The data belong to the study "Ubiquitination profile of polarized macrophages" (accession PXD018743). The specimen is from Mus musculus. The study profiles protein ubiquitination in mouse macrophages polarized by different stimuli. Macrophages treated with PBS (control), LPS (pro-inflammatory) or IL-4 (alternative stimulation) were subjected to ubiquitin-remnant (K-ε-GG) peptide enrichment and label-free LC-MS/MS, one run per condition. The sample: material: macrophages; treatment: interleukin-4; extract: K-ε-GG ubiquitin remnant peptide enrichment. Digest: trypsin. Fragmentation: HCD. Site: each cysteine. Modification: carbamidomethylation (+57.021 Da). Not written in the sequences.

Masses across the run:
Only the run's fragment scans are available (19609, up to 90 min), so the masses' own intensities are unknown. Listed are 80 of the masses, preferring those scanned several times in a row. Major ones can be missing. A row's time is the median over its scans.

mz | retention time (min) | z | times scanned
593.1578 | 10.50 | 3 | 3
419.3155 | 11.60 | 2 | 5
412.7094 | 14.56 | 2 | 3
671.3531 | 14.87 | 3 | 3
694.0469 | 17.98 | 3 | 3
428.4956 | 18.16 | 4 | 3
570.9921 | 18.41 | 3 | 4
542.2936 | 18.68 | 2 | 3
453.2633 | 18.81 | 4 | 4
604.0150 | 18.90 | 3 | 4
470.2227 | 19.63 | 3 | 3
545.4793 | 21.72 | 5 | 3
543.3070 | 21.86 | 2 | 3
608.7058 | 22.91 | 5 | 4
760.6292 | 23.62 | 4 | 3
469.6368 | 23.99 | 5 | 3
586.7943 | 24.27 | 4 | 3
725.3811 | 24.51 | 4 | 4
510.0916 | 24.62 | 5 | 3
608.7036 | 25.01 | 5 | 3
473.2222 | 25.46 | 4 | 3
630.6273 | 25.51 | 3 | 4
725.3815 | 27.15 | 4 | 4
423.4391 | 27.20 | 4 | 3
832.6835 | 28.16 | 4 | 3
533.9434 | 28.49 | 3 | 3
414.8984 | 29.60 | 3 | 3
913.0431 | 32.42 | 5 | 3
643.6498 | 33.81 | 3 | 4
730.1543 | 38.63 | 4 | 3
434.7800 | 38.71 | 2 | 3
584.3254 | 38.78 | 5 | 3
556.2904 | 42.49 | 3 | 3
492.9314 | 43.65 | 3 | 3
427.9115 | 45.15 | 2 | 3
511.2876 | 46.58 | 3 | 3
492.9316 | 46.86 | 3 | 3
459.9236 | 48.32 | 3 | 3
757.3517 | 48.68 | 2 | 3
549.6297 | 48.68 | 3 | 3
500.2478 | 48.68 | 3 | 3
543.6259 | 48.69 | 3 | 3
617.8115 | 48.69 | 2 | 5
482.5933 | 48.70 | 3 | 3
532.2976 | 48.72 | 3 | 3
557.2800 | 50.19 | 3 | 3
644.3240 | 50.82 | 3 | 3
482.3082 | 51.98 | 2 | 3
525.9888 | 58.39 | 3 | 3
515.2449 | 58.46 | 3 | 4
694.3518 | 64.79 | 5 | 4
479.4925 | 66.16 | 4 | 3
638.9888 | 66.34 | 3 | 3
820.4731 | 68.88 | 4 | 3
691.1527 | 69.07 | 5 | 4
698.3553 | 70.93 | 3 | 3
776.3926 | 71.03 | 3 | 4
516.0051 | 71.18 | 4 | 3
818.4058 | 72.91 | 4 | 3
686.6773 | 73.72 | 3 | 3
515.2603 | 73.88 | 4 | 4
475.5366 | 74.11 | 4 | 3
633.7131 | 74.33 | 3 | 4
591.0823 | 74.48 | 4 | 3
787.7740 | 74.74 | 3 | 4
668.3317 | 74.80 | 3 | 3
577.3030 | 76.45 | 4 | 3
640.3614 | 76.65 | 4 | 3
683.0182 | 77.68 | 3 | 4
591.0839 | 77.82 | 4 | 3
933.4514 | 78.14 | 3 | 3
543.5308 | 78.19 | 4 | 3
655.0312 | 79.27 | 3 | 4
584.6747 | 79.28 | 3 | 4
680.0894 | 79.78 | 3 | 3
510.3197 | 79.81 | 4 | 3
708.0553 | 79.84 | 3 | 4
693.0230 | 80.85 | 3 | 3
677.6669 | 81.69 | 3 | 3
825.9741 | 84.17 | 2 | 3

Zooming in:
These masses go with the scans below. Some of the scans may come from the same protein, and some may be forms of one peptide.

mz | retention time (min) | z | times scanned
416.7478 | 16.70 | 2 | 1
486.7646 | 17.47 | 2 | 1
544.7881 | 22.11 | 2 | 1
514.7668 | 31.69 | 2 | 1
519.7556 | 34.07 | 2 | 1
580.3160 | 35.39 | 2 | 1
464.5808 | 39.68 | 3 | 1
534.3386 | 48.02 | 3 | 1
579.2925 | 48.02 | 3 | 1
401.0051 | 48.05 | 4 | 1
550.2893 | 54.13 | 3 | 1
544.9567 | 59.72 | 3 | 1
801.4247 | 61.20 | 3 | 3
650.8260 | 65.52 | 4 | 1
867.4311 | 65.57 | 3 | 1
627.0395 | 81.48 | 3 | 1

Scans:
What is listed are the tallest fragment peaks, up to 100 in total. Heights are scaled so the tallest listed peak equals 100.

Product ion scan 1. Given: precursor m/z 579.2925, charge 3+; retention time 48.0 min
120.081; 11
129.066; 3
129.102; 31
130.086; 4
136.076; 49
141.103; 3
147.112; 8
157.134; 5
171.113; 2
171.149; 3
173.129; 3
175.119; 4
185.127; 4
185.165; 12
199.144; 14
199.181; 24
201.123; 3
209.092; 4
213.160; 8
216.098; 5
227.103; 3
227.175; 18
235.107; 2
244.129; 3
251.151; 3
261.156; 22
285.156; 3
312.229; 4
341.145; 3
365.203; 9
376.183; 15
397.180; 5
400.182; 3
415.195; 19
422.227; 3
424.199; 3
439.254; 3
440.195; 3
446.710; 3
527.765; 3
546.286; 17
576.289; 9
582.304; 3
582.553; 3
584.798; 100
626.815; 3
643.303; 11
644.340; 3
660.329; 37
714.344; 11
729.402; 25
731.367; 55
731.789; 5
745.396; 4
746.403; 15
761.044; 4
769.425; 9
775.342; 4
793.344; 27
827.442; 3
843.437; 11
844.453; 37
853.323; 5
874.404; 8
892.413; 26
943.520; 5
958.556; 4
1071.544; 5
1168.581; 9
Candidate peptides:
1. DGK(+114.04)YSQVLANGLDNK - secure
Protein: Small ribosomal subunit protein uS13 (Rps18, P62270)
Peaks accounted for: 147.11 [y(1)], 261.16 [y(2)], 376.18 [y(3)], 546.29 [y(5)], 660.33 [y(6)], 731.37 [y(7)], 844.45 [y(8)], 943.52 [y(9)], 415.20 [b(3)], 793.34 [b(6)], 397.18 [b(6)^2], 892.41 [b(7)], 446.71 [b(7)^2], 129.10 [y(1)-H2O], 130.09 [y(1)-NH3], 244.13 [y(2)-NH3], 643.30 [y(6)-NH3], 714.34 [y(7)-NH3], 775.34 [b(6)-H2O], 874.40 [b(7)-H2O], 157.13 [int. LA-CO], 171.11 [int. GL], 185.13 [int. LA], 185.17 [int. VL-CO], 213.16 [int. VL], 216.10 [int. SQ], 285.16 [int. NGL], 400.18 [int. NGLD], 136.08 [imm Y]

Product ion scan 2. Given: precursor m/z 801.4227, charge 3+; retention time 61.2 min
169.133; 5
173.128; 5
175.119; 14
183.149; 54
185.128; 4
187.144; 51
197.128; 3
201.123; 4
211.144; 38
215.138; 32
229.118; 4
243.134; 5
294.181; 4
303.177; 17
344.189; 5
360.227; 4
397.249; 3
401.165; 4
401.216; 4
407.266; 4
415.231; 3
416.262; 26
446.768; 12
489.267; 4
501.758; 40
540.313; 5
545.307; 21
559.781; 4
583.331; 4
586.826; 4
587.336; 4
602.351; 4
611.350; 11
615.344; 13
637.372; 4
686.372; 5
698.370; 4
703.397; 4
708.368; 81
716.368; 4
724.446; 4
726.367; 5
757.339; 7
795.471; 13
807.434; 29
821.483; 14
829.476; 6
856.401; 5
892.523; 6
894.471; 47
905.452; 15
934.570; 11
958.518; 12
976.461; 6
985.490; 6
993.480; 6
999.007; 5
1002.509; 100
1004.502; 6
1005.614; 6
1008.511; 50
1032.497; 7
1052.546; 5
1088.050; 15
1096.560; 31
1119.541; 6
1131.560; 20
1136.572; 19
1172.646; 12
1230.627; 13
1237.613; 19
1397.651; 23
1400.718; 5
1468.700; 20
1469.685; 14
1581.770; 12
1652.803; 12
Candidate peptides:
1. LPPVTK(+114.04)ALACTQNSVYEIQR - secure
Protein: Maestro heat-like repeat-containing protein family member 1 (Mroh1, E0CZ22)
Peaks accounted for: 175.12 [y(1)], 303.18 [y(2)], 416.26 [y(3)], 545.31 [y(4)], 708.37 [y(5)], 807.43 [y(6)], 894.47 [y(7)], 1008.51 [y(8)], 1136.57 [y(9)], 1237.61 [y(10)], 1397.65 [y(11)], 1468.70 [y(12)], 1581.77 [y(13)], 1652.80 [y(14)], 1096.56 [y(18)^2], 211.14 [b(2)], 407.27 [b(4)], 821.48 [b(7)], 934.57 [b(8)], 1005.61 [b(9)], 1119.54 [y(9)-NH3], 559.78 [y(9)-H2O^2], 1088.05 [y(18)-NH3^2], 985.49 [b(17)-NH3^2], 183.15 [a(2)], 169.13 [int. PV-CO], 173.13 [int. VT-CO], 185.13 [int. AL], 197.13 [int. PV], 201.12 [int. VT], 215.14 [int. EI-CO], 243.13 [int. EI], 294.18 [int. PPV], 415.23 [int. TK(+114.04)A], 540.31 [int. PVTK(+114.04)], 611.35 [int. PVTK(+114.04)A], 637.37 [int. PPVTK(+114.04)]

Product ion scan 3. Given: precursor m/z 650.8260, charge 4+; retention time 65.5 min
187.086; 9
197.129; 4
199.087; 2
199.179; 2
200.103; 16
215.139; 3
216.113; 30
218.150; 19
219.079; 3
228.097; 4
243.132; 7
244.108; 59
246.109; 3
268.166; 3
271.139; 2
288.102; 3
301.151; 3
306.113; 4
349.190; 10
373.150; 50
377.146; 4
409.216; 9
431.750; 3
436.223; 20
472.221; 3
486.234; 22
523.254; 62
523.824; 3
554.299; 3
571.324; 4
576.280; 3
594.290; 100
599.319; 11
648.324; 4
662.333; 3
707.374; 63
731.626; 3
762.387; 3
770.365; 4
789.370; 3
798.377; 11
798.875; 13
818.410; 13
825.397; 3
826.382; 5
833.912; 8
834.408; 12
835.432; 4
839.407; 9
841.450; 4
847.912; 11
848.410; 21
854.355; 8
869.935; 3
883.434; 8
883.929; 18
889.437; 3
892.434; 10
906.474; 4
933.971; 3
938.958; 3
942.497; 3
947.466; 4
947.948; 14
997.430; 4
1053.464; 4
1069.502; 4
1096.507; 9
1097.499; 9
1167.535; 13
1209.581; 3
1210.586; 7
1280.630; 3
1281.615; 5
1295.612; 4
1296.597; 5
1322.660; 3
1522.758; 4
Candidate peptides:
1. GWELLK(+114.04)TSAGHEDGVAQLASSMAK - secure
Protein: Maestro heat-like repeat-containing protein family member 1 (Mroh1, E0CZ22)
Peaks accounted for: 218.15 [y(2)], 349.19 [y(3)], 436.22 [y(4)], 523.25 [y(5)], 594.29 [y(6)], 707.37 [y(7)], 835.43 [y(8)], 906.47 [y(9)], 244.11 [b(2)], 373.15 [b(3)], 486.23 [b(4)], 599.32 [b(5)], 841.45 [b(6)], 942.50 [b(7)], 798.38 [b(14)^2], 847.91 [b(15)^2], 883.43 [b(16)^2], 947.47 [b(17)^2], 576.28 [y(6)-H2O], 818.41 [y(8)-NH3], 409.22 [y(8)-H2O^2], 889.44 [y(9)-NH3], 789.37 [b(14)-H2O^2], 216.11 [a(2)], 571.32 [a(5)], 200.10 [int. AQ], 215.14 [int. EL-CO], 219.08 [int. SM], 228.10 [int. ASS-H2O], 243.13 [int. EL], 246.11 [int. ASS], 288.10 [int. SSM-H2O], 306.11 [int. SSM], 377.15 [int. ASSM], 798.88 [b(14)^2 M+1], 848.41 [b(15)^2 M+1]

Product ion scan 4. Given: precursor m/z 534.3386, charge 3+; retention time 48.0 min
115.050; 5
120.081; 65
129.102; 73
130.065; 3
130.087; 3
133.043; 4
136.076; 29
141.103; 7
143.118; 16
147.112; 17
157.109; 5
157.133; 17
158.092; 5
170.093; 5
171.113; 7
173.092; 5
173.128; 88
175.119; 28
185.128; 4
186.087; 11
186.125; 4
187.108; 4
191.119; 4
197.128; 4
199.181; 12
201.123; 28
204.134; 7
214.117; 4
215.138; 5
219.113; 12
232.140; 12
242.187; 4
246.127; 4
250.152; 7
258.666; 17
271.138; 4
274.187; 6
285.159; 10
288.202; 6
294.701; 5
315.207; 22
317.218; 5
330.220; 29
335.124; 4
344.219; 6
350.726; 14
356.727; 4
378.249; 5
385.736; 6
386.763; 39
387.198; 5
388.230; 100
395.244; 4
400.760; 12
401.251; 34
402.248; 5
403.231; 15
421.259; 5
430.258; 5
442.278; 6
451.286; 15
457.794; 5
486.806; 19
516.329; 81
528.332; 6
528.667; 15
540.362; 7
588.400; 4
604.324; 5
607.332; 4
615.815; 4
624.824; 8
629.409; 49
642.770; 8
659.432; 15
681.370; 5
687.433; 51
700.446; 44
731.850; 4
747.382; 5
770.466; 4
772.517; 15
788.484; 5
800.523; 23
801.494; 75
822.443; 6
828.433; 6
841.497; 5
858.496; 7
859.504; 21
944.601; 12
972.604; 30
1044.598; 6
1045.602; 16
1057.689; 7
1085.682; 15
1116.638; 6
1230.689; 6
Candidate peptides:
1. RKIAFAITAIKGVGR - secure
Protein: Small ribosomal subunit protein uS13 (Rps18, P62270)
Peaks accounted for: 175.12 [y(1)], 232.14 [y(2)], 388.23 [y(4)], 516.33 [y(5)], 258.67 [y(5)^2], 629.41 [y(6)], 315.21 [y(6)^2], 700.45 [y(7)], 350.73 [y(7)^2], 801.49 [y(8)], 401.25 [y(8)^2], 457.79 [y(9)^2], 687.43 [b(6)], 344.22 [b(6)^2], 400.76 [b(7)^2], 451.29 [b(8)^2], 972.60 [b(9)], 486.81 [b(9)^2], 1085.68 [b(10)], 157.11 [y(1)-H2O], 158.09 [y(1)-NH3], 250.15 [y(5)-NH3^2], 442.28 [b(8)-H2O^2], 659.43 [a(6)], 944.60 [a(9)], 1057.69 [a(10)], 528.33 [precursor-H2O^3], 528.67 [precursor-NH3^3], 157.13 [int. IA-CO], 173.09 [int. TA], 185.13 [int. IA], 186.13 [int. KG], 191.12 [int. AF-CO], 197.13 [int. IT-H2O], 214.12 [int. GVG], 215.14 [int. IT], 219.11 [int. AF], 242.19 [int. KI], 403.23 [int. IAFA], 120.08 [imm F]

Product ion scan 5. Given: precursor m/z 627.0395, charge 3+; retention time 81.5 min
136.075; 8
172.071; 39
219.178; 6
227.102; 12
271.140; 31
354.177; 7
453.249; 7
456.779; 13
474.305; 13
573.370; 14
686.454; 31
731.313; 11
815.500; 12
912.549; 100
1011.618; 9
Candidate peptides:
1. GNVLLEK(+114.04)VPEIVSVLR - secure
Protein: Maestro heat-like repeat-containing protein family member 1 (Mroh1, E0CZ22)
Peaks accounted for: 474.31 [y(4)], 573.37 [y(5)], 686.45 [y(6)], 815.50 [y(7)], 912.55 [y(8)], 456.78 [y(8)^2], 1011.62 [y(9)], 172.07 [b(2)], 271.14 [b(3)], 227.10 [int. PE]

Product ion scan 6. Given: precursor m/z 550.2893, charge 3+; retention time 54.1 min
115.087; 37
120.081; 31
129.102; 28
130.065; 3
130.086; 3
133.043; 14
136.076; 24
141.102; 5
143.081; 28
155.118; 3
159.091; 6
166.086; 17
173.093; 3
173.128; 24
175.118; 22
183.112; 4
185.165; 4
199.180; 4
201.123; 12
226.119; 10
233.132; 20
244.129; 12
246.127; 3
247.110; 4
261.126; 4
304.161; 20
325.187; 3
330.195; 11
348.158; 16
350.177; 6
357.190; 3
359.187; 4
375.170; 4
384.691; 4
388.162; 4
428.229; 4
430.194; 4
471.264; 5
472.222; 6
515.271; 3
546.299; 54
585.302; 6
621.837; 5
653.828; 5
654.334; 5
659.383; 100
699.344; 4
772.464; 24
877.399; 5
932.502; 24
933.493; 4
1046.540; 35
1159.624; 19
Candidate peptides:
1. AATVM(+15.99)INCLLK(+114.04)ER - secure
Protein: Maestro heat-like repeat-containing protein family member 1 (Mroh1, E0CZ22)
Peaks accounted for: 175.12 [y(1)], 304.16 [y(2)], 546.30 [y(3)], 659.38 [y(4)], 330.20 [y(4)^2], 772.46 [y(5)], 932.50 [y(6)], 1046.54 [y(7)], 1159.62 [y(8)], 653.83 [y(9)^2], 143.08 [b(2)], 244.13 [b(3)], 621.84 [y(9)-CH4SO^2], 226.12 [b(3)-H2O], 325.19 [b(4)-H2O], 472.22 [b(5)-H2O], 585.30 [b(6)-H2O], 699.34 [b(7)-H2O], 115.09 [a(2)], 173.09 [int. AT], 173.13 [int. TV-CO], 183.11 [int. TV-H2O], 201.12 [int. TV], 233.13 [int. M(+15.99)I-CO], 247.11 [int. VM(+15.99)], 261.13 [int. M(+15.99)I], 348.16 [int. TVM(+15.99)], 375.17 [int. M(+15.99)IN], 388.16 [int. INC], 133.04 [imm C(cam)], 654.33 [y(9)^2 M+1]

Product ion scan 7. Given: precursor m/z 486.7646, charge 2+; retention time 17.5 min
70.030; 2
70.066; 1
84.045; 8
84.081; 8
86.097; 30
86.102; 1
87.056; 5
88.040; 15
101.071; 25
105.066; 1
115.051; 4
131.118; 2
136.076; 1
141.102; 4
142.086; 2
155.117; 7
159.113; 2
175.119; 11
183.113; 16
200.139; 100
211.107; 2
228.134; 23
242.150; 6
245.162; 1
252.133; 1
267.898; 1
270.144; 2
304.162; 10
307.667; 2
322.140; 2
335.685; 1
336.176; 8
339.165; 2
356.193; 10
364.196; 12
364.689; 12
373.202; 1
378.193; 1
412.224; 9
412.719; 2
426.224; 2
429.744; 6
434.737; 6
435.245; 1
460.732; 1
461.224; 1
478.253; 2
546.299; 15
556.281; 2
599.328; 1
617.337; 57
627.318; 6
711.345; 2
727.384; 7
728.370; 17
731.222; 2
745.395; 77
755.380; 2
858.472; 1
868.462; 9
Candidate peptides:
1. NLQAK(+114.04)ER - secure
Protein: Maestro heat-like repeat-containing protein family member 1 (Mroh1, E0CZ22)
Peaks accounted for: 175.12 [y(1)], 304.16 [y(2)], 546.30 [y(3)], 617.34 [y(4)], 745.40 [y(5)], 373.20 [y(5)^2], 858.47 [y(6)], 429.74 [y(6)^2], 228.13 [b(2)], 356.19 [b(3)], 599.33 [y(4)-H2O], 727.38 [y(5)-H2O], 728.37 [y(5)-NH3], 364.20 [y(5)-H2O^2], 364.69 [y(5)-NH3^2], 211.11 [b(2)-NH3], 339.17 [b(3)-NH3], 87.06 [a(1)], 200.14 [a(2)], 478.25 [precursor-NH3^2], 242.15 [int. LQ], 84.05 [imm E-H2O], 86.10 [imm L/I], 101.07 [imm Q]

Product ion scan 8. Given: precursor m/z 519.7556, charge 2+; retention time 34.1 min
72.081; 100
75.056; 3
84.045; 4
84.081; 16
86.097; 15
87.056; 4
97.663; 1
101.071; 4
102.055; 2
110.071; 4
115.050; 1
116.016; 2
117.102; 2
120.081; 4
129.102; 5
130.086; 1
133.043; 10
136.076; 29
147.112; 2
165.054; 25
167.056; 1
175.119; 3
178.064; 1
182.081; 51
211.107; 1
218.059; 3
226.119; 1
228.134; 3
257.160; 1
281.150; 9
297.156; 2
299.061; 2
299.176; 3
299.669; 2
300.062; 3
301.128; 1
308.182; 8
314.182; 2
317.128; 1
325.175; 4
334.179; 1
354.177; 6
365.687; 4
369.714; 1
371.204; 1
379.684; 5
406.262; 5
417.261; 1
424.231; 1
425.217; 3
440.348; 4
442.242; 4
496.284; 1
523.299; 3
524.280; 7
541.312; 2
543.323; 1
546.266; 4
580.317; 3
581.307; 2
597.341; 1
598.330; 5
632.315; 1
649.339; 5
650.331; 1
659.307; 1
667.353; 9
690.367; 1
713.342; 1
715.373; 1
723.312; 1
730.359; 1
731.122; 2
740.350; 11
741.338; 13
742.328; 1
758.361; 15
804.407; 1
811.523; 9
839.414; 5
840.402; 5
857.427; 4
Candidate peptides:
1. QK(+114.04)AVGCVY - secure
Protein: Maestro heat-like repeat-containing protein family member 1 (Mroh1, E0CZ22)
Peaks accounted for: 182.08 [y(1)], 281.15 [y(2)], 371.20 [b(2)], 442.24 [b(3)], 541.31 [b(4)], 598.33 [b(5)], 299.67 [b(5)^2], 758.36 [b(6)], 379.68 [b(6)^2], 857.43 [b(7)], 354.18 [b(2)-NH3], 424.23 [b(3)-H2O], 425.22 [b(3)-NH3], 523.30 [b(4)-H2O], 524.28 [b(4)-NH3], 580.32 [b(5)-H2O], 581.31 [b(5)-NH3], 740.35 [b(6)-H2O], 741.34 [b(6)-NH3], 839.41 [b(7)-H2O], 840.40 [b(7)-NH3], 101.07 [a(1)], 218.06 [int. GC], 228.13 [int. AVG], 314.18 [int. K(+114.04)A], 317.13 [int. VGC], 72.08 [imm V], 84.05 [imm Q-NH3], 133.04 [imm C(cam)], 136.08 [imm Y]

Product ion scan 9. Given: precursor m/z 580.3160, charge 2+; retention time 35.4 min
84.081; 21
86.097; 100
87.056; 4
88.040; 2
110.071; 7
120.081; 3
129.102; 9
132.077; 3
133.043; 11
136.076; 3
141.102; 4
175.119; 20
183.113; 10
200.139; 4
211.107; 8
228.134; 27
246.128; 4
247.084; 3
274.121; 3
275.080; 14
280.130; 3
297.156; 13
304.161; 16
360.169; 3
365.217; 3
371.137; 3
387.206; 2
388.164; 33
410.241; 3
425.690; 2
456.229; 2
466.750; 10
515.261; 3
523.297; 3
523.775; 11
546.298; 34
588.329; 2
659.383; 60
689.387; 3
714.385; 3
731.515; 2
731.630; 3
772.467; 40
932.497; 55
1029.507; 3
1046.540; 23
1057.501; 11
Compared with scan 6, the neutral mass is about 489.23 Da lighter. The peaks in common include scan 6's y(1), y(2), y(3), y(4), y(5), y(6) and y(7).
Candidate peptides:
1. INCLLK(+114.04)ER - secure
Protein: Maestro heat-like repeat-containing protein family member 1 (Mroh1, E0CZ22)
Peaks accounted for: 175.12 [y(1)], 304.16 [y(2)], 546.30 [y(3)], 659.38 [y(4)], 772.47 [y(5)], 932.50 [y(6)], 466.75 [y(6)^2], 1046.54 [y(7)], 523.78 [y(7)^2], 228.13 [b(2)], 388.16 [b(3)], 1029.51 [y(7)-NH3], 515.26 [y(7)-NH3^2], 211.11 [b(2)-NH3], 371.14 [b(3)-NH3], 200.14 [a(2)], 360.17 [a(3)], 246.13 [int. CL-CO], 247.08 [int. NC-CO], 274.12 [int. CL], 275.08 [int. NC], 387.21 [int. CLL], 86.10 [imm L/I], 87.06 [imm N], 133.04 [imm C(cam)]

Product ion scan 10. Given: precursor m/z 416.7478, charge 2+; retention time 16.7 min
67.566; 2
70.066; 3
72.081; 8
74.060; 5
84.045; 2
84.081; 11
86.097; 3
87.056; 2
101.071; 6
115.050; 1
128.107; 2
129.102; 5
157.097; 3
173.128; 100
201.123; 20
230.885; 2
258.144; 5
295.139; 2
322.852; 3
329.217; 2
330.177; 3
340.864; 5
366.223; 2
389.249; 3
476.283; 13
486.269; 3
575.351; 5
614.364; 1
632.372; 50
Candidate peptides:
1. TVGVSK(+114.04)K - secure
Protein: Small ribosomal subunit protein uS13 (Rps18, P62270)
Peaks accounted for: 389.25 [y(2)], 476.28 [y(3)], 575.35 [y(4)], 632.37 [y(5)], 366.22 [y(6)^2], 201.12 [b(2)], 258.14 [b(3)], 129.10 [y(1)-H2O], 614.36 [y(5)-H2O], 74.06 [a(1)], 173.13 [a(2)], 157.10 [int. VG], 330.18 [int. SK(+114.04)], 486.27 [int. GVSK(+114.04)], 72.08 [imm V], 84.08 [imm K-NH3]

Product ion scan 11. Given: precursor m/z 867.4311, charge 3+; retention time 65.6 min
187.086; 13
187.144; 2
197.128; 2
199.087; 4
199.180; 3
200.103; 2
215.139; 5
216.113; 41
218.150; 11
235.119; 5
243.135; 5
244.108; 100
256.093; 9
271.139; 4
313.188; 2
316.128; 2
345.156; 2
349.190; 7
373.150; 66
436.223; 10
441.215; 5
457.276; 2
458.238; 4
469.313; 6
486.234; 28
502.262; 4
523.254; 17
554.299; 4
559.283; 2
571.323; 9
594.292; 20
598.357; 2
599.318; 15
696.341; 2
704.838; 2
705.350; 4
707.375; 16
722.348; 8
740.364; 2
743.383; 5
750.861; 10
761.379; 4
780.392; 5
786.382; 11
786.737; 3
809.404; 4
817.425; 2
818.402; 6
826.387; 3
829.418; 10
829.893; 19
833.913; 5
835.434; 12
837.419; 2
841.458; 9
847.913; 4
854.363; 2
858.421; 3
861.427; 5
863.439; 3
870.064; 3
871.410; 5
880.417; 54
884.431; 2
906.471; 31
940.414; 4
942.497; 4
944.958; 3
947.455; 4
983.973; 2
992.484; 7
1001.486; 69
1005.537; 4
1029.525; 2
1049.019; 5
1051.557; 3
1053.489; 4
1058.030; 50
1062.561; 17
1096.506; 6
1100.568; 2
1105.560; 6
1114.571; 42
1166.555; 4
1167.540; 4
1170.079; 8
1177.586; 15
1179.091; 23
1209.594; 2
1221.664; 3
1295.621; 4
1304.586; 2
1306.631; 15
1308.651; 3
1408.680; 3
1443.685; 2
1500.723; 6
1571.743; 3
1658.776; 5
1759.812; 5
The same neutral mass as scan 3, at another charge and at about the same time. Recurring here: that scan's y(2), y(3), y(4), y(5), y(6), y(7), y(8) and y(9).
Candidate peptides:
1. GWELLK(+114.04)TSAGHEDGVAQLASSMAK - secure
Protein: Maestro heat-like repeat-containing protein family member 1 (Mroh1, E0CZ22)
Peaks accounted for: 218.15 [y(2)], 349.19 [y(3)], 436.22 [y(4)], 523.25 [y(5)], 594.29 [y(6)], 707.38 [y(7)], 835.43 [y(8)], 906.47 [y(9)], 1005.54 [y(10)], 1062.56 [y(11)], 1177.59 [y(12)], 1306.63 [y(13)], 1443.69 [y(14)], 722.35 [y(14)^2], 1500.72 [y(15)], 750.86 [y(15)^2], 1571.74 [y(16)], 786.38 [y(16)^2], 1658.78 [y(17)], 829.89 [y(17)^2], 1759.81 [y(18)], 880.42 [y(18)^2], 1001.49 [y(19)^2], 1058.03 [y(20)^2], 1114.57 [y(21)^2], 743.38 [y(21)^3], 1179.09 [y(22)^2], 244.11 [b(2)], 373.15 [b(3)], 486.23 [b(4)], 599.32 [b(5)], 841.46 [b(6)], 942.50 [b(7)], 1100.57 [b(9)], 847.91 [b(15)^2], 947.46 [b(17)^2], 817.43 [y(8)-H2O], 818.40 [y(8)-NH3], 871.41 [y(18)-H2O^2], 992.48 [y(19)-H2O^2], 1049.02 [y(20)-H2O^2], 1105.56 [y(21)-H2O^2], 1170.08 [y(22)-H2O^2], 216.11 [a(2)], 345.16 [a(3)], 458.24 [a(4)], 571.32 [a(5)], 861.43 [precursor-H2O^3], 200.10 [int. AQ], 215.14 [int. EL-CO], 243.14 [int. EL], 313.19 [int. AQL], 316.13 [int. WE], 457.28 [int. LK(+114.04)T], 469.31 [int. LLK(+114.04)], 502.26 [int. K(+114.04)TSA], 598.36 [int. ELLK(+114.04)]

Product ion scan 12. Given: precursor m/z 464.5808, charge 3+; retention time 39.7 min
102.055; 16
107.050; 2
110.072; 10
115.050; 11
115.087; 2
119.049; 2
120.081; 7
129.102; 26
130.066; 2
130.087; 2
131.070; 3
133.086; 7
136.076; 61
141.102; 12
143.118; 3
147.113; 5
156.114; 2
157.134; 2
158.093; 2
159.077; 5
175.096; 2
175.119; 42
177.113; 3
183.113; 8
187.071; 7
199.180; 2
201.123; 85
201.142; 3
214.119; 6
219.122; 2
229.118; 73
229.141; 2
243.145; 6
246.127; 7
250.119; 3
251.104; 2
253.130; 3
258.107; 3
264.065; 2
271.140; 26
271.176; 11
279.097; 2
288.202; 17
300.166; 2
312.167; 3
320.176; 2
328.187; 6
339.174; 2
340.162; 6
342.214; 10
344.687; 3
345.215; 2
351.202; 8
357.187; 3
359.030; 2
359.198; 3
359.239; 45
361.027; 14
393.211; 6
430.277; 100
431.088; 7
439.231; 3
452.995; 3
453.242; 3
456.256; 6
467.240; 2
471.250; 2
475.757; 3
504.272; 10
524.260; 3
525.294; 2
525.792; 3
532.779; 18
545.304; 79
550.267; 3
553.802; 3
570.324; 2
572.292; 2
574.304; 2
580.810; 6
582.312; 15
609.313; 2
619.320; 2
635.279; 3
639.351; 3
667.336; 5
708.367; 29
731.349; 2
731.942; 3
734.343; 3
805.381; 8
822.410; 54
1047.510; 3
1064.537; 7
Candidate peptides:
1. VEVK(+114.04)NYDAALR - secure
Protein: U3 small nucleolar RNA-associated protein 4 homolog (Utp4, Q8R2N2)
Peaks accounted for: 175.12 [y(1)], 288.20 [y(2)], 359.24 [y(3)], 430.28 [y(4)], 545.30 [y(5)], 708.37 [y(6)], 822.41 [y(7)], 532.78 [y(8)^2], 582.31 [y(9)^2], 229.12 [b(2)], 328.19 [b(3)], 570.32 [b(4)], 609.31 [b(10)^2], 158.09 [y(1)-NH3], 271.18 [y(2)-NH3], 342.21 [y(3)-NH3], 805.38 [y(7)-NH3], 524.26 [y(8)-NH3^2], 667.34 [b(5)-NH3], 201.12 [a(2)], 159.08 [int. DA-CO], 187.07 [int. DA], 251.10 [int. YD-CO], 258.11 [int. DAA], 279.10 [int. YD], 357.19 [int. K(+114.04)N], 456.26 [int. VK(+114.04)N], 619.32 [int. VK(+114.04)NY], 635.28 [int. K(+114.04)NYD], 102.06 [imm E], 136.08 [imm Y]

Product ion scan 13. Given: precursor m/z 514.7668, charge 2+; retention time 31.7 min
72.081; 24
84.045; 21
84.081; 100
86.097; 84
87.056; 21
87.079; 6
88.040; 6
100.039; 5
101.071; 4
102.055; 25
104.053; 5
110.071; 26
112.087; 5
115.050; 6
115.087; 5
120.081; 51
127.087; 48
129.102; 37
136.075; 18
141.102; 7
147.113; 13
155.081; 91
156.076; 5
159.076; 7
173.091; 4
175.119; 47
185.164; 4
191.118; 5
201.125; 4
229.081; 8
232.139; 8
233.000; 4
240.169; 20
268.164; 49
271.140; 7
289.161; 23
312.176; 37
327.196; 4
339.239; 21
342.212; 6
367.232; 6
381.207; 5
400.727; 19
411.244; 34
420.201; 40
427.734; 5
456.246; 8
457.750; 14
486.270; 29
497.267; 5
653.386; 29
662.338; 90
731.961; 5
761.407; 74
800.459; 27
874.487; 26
Candidate peptides:
1. (+42.01)-GEFK(+114.04)VHR - secure
Protein: U3 small nucleolar RNA-associated protein 4 homolog (Utp4, Q8R2N2)
Peaks accounted for: 175.12 [y(1)], 312.18 [y(2)], 411.24 [y(3)], 653.39 [y(4)], 327.20 [y(4)^2], 800.46 [y(5)], 400.73 [y(5)^2], 100.04 [b(1)], 229.08 [b(2)], 456.25 [y(6)-H2O^2], 72.08 [imm V], 84.05 [imm E-H2O], 102.06 [imm E], 110.07 [imm H], 112.09 [imm R-NH3], 120.08 [imm F]

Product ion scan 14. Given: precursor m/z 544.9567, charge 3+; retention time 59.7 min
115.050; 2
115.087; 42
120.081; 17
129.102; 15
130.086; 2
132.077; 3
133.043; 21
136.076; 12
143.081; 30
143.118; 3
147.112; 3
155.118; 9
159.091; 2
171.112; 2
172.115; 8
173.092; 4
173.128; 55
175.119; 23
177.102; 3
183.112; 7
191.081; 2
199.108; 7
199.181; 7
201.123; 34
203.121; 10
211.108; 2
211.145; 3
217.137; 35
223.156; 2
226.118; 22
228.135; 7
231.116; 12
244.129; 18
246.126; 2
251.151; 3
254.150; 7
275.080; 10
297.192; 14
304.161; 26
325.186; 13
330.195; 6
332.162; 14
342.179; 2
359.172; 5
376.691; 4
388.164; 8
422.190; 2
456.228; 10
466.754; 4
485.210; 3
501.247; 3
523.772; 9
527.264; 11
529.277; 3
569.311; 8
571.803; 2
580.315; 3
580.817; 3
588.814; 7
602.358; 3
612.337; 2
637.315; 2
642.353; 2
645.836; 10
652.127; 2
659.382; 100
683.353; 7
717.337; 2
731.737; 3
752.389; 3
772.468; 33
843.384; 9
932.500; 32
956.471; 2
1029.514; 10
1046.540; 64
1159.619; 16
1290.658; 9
Compared with scan 6, the neutral mass is about 16.00 Da lighter. The peaks in common include scan 6's y(1), y(2), y(4), y(4)^2, y(5), y(6), y(7) and y(8). Moved by the same mass, divided by the ion's charge: that scan's y(9)^2 to 645.84.
Candidate peptides:
1. AATVMINCLLK(+114.04)ER - secure
Protein: Maestro heat-like repeat-containing protein family member 1 (Mroh1, E0CZ22)
Peaks accounted for: 175.12 [y(1)], 304.16 [y(2)], 659.38 [y(4)], 330.20 [y(4)^2], 772.47 [y(5)], 932.50 [y(6)], 466.75 [y(6)^2], 1046.54 [y(7)], 523.77 [y(7)^2], 1159.62 [y(8)], 580.32 [y(8)^2], 1290.66 [y(9)], 645.84 [y(9)^2], 143.08 [b(2)], 244.13 [b(3)], 529.28 [y(3)-NH3], 642.35 [y(4)-NH3], 1029.51 [y(7)-NH3], 571.80 [y(8)-NH3^2], 226.12 [b(3)-H2O], 325.19 [b(4)-H2O], 456.23 [b(5)-H2O], 569.31 [b(6)-H2O], 683.35 [b(7)-H2O], 843.38 [b(8)-H2O], 956.47 [b(9)-H2O], 115.09 [a(2)], 173.09 [int. AT], 173.13 [int. TV-CO], 183.11 [int. TV-H2O], 201.12 [int. TV], 203.12 [int. VM-CO], 228.14 [int. IN], 231.12 [int. VM], 275.08 [int. NC], 332.16 [int. TVM], 359.17 [int. MIN], 388.16 [int. INC], 501.25 [int. INCL], 133.04 [imm C(cam)], 580.82 [y(8)^2 M+1]

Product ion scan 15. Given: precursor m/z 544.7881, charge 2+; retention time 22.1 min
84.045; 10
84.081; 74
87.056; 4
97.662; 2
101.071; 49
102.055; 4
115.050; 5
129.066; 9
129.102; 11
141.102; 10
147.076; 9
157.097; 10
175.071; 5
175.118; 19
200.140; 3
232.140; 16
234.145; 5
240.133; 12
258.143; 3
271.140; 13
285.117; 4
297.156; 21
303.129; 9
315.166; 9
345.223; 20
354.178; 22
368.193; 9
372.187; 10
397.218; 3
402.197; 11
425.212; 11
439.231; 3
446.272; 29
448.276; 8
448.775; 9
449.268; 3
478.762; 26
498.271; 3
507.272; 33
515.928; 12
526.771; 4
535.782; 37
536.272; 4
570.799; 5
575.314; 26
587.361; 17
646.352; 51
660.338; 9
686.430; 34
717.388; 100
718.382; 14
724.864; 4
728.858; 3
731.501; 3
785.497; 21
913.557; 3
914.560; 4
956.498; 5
Candidate peptides:
1. EK(+114.04)AAETLGR - secure
Protein: Maestro heat-like repeat-containing protein family member 1 (Mroh1, E0CZ22)
Peaks accounted for: 175.12 [y(1)], 232.14 [y(2)], 345.22 [y(3)], 446.27 [y(4)], 575.31 [y(5)], 646.35 [y(6)], 717.39 [y(7)], 372.19 [b(2)], 315.17 [y(6)-NH3^2], 354.18 [b(2)-H2O], 425.21 [b(3)-H2O], 102.06 [a(1)], 535.78 [precursor-H2O^2], 536.27 [precursor-NH3^2], 84.05 [imm E-H2O]

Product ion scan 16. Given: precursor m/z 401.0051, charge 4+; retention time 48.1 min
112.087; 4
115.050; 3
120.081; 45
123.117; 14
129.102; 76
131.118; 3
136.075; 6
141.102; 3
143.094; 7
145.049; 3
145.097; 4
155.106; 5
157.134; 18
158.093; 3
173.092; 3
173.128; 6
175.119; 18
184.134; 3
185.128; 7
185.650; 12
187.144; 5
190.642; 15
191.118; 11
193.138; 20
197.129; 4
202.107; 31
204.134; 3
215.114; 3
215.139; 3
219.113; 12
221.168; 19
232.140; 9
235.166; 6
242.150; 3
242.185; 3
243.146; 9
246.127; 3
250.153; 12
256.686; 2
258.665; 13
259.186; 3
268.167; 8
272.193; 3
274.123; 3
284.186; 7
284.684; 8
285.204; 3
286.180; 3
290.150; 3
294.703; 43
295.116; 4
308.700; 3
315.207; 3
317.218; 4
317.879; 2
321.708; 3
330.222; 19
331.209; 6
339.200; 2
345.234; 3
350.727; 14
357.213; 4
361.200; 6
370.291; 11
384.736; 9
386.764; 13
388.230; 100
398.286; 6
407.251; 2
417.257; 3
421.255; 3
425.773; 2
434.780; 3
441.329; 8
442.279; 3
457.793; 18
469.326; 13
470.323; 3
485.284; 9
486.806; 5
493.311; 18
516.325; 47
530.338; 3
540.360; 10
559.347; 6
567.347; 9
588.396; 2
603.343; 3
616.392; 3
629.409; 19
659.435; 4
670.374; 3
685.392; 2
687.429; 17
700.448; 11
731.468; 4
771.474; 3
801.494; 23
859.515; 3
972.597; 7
Same neutral mass as scan 4, at another charge and at about the same time. Recurring here: scan 4's y(5), y(5)^2, y(6), y(6)^2, y(7), y(7)^2, y(8) and y(9)^2.
Candidate peptides:
1. RKIAFAITAIKGVGR - secure
Protein: Small ribosomal subunit protein uS13 (Rps18, P62270)
Peaks accounted for: 175.12 [y(1)], 232.14 [y(2)], 331.21 [y(3)], 388.23 [y(4)], 516.33 [y(5)], 258.67 [y(5)^2], 629.41 [y(6)], 315.21 [y(6)^2], 700.45 [y(7)], 350.73 [y(7)^2], 801.49 [y(8)], 457.79 [y(9)^2], 493.31 [y(10)^2], 285.20 [b(2)], 398.29 [b(3)], 469.33 [b(4)], 235.17 [b(4)^2], 616.39 [b(5)], 308.70 [b(5)^2], 687.43 [b(6)], 972.60 [b(9)], 486.81 [b(9)^2], 158.09 [y(1)-NH3], 215.11 [y(2)-NH3], 250.15 [y(5)-NH3^2], 190.64 [b(3)-H2O^2], 442.28 [b(8)-H2O^2], 370.29 [a(3)], 441.33 [a(4)], 588.40 [a(5)], 659.44 [a(6)], 145.10 [int. TA-CO], 157.13 [int. IA-CO], 173.09 [int. TA], 185.13 [int. IA], 187.14 [int. IT-CO], 191.12 [int. AF-CO], 197.13 [int. IT-H2O], 215.14 [int. IT], 219.11 [int. AF], 242.19 [int. KI], 290.15 [int. AFA], 357.21 [int. AITA], 112.09 [imm R-NH3], 120.08 [imm F]

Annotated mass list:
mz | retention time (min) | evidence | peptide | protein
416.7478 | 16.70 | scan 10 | TVGVSK(+114.04)K | Rps18
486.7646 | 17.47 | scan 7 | NLQAK(+114.04)ER | Mroh1
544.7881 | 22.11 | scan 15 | EK(+114.04)AAETLGR | Mroh1
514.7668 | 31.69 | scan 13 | (+42.01)-GEFK(+114.04)VHR | Utp4
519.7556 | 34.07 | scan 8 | QK(+114.04)AVGCVY | Mroh1
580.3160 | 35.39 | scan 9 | INCLLK(+114.04)ER | Mroh1
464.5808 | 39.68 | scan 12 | VEVK(+114.04)NYDAALR | Utp4
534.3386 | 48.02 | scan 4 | RKIAFAITAIKGVGR | Rps18
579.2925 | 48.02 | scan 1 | DGK(+114.04)YSQVLANGLDNK | Rps18
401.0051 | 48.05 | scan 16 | RKIAFAITAIKGVGR | Rps18
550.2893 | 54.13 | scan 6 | AATVM(+15.99)INCLLK(+114.04)ER | Mroh1
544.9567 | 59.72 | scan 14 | AATVMINCLLK(+114.04)ER | Mroh1
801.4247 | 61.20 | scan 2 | LPPVTK(+114.04)ALACTQNSVYEIQR | Mroh1
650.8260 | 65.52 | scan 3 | GWELLK(+114.04)TSAGHEDGVAQLASSMAK | Mroh1
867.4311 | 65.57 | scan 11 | GWELLK(+114.04)TSAGHEDGVAQLASSMAK | Mroh1
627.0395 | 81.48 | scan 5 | GNVLLEK(+114.04)VPEIVSVLR | Mroh1

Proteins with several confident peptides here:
- Scans 1, 4, 10 and 16: 3 peptides of Small ribosomal subunit protein uS13 (Rps18, P62270). These scans cover residues 24-38, 92-106 and 145-151 of its 152 residues.
- Scans 2, 3, 5, 6, 7, 8, 9, 11, 14 and 15: 8 peptides of Maestro heat-like repeat-containing protein family member 1 (Mroh1, E0CZ22). These scans cover residues 984-991, 1071-1099, 1241-1247, 1290-1313, 1319-1338 and 1627-1635 of its 1640 residues.
- Scans 12 and 13: 2 peptides of U3 small nucleolar RNA-associated protein 4 homolog (Utp4, Q8R2N2). These scans cover residues 2-8 and 318-328 of its 686 residues.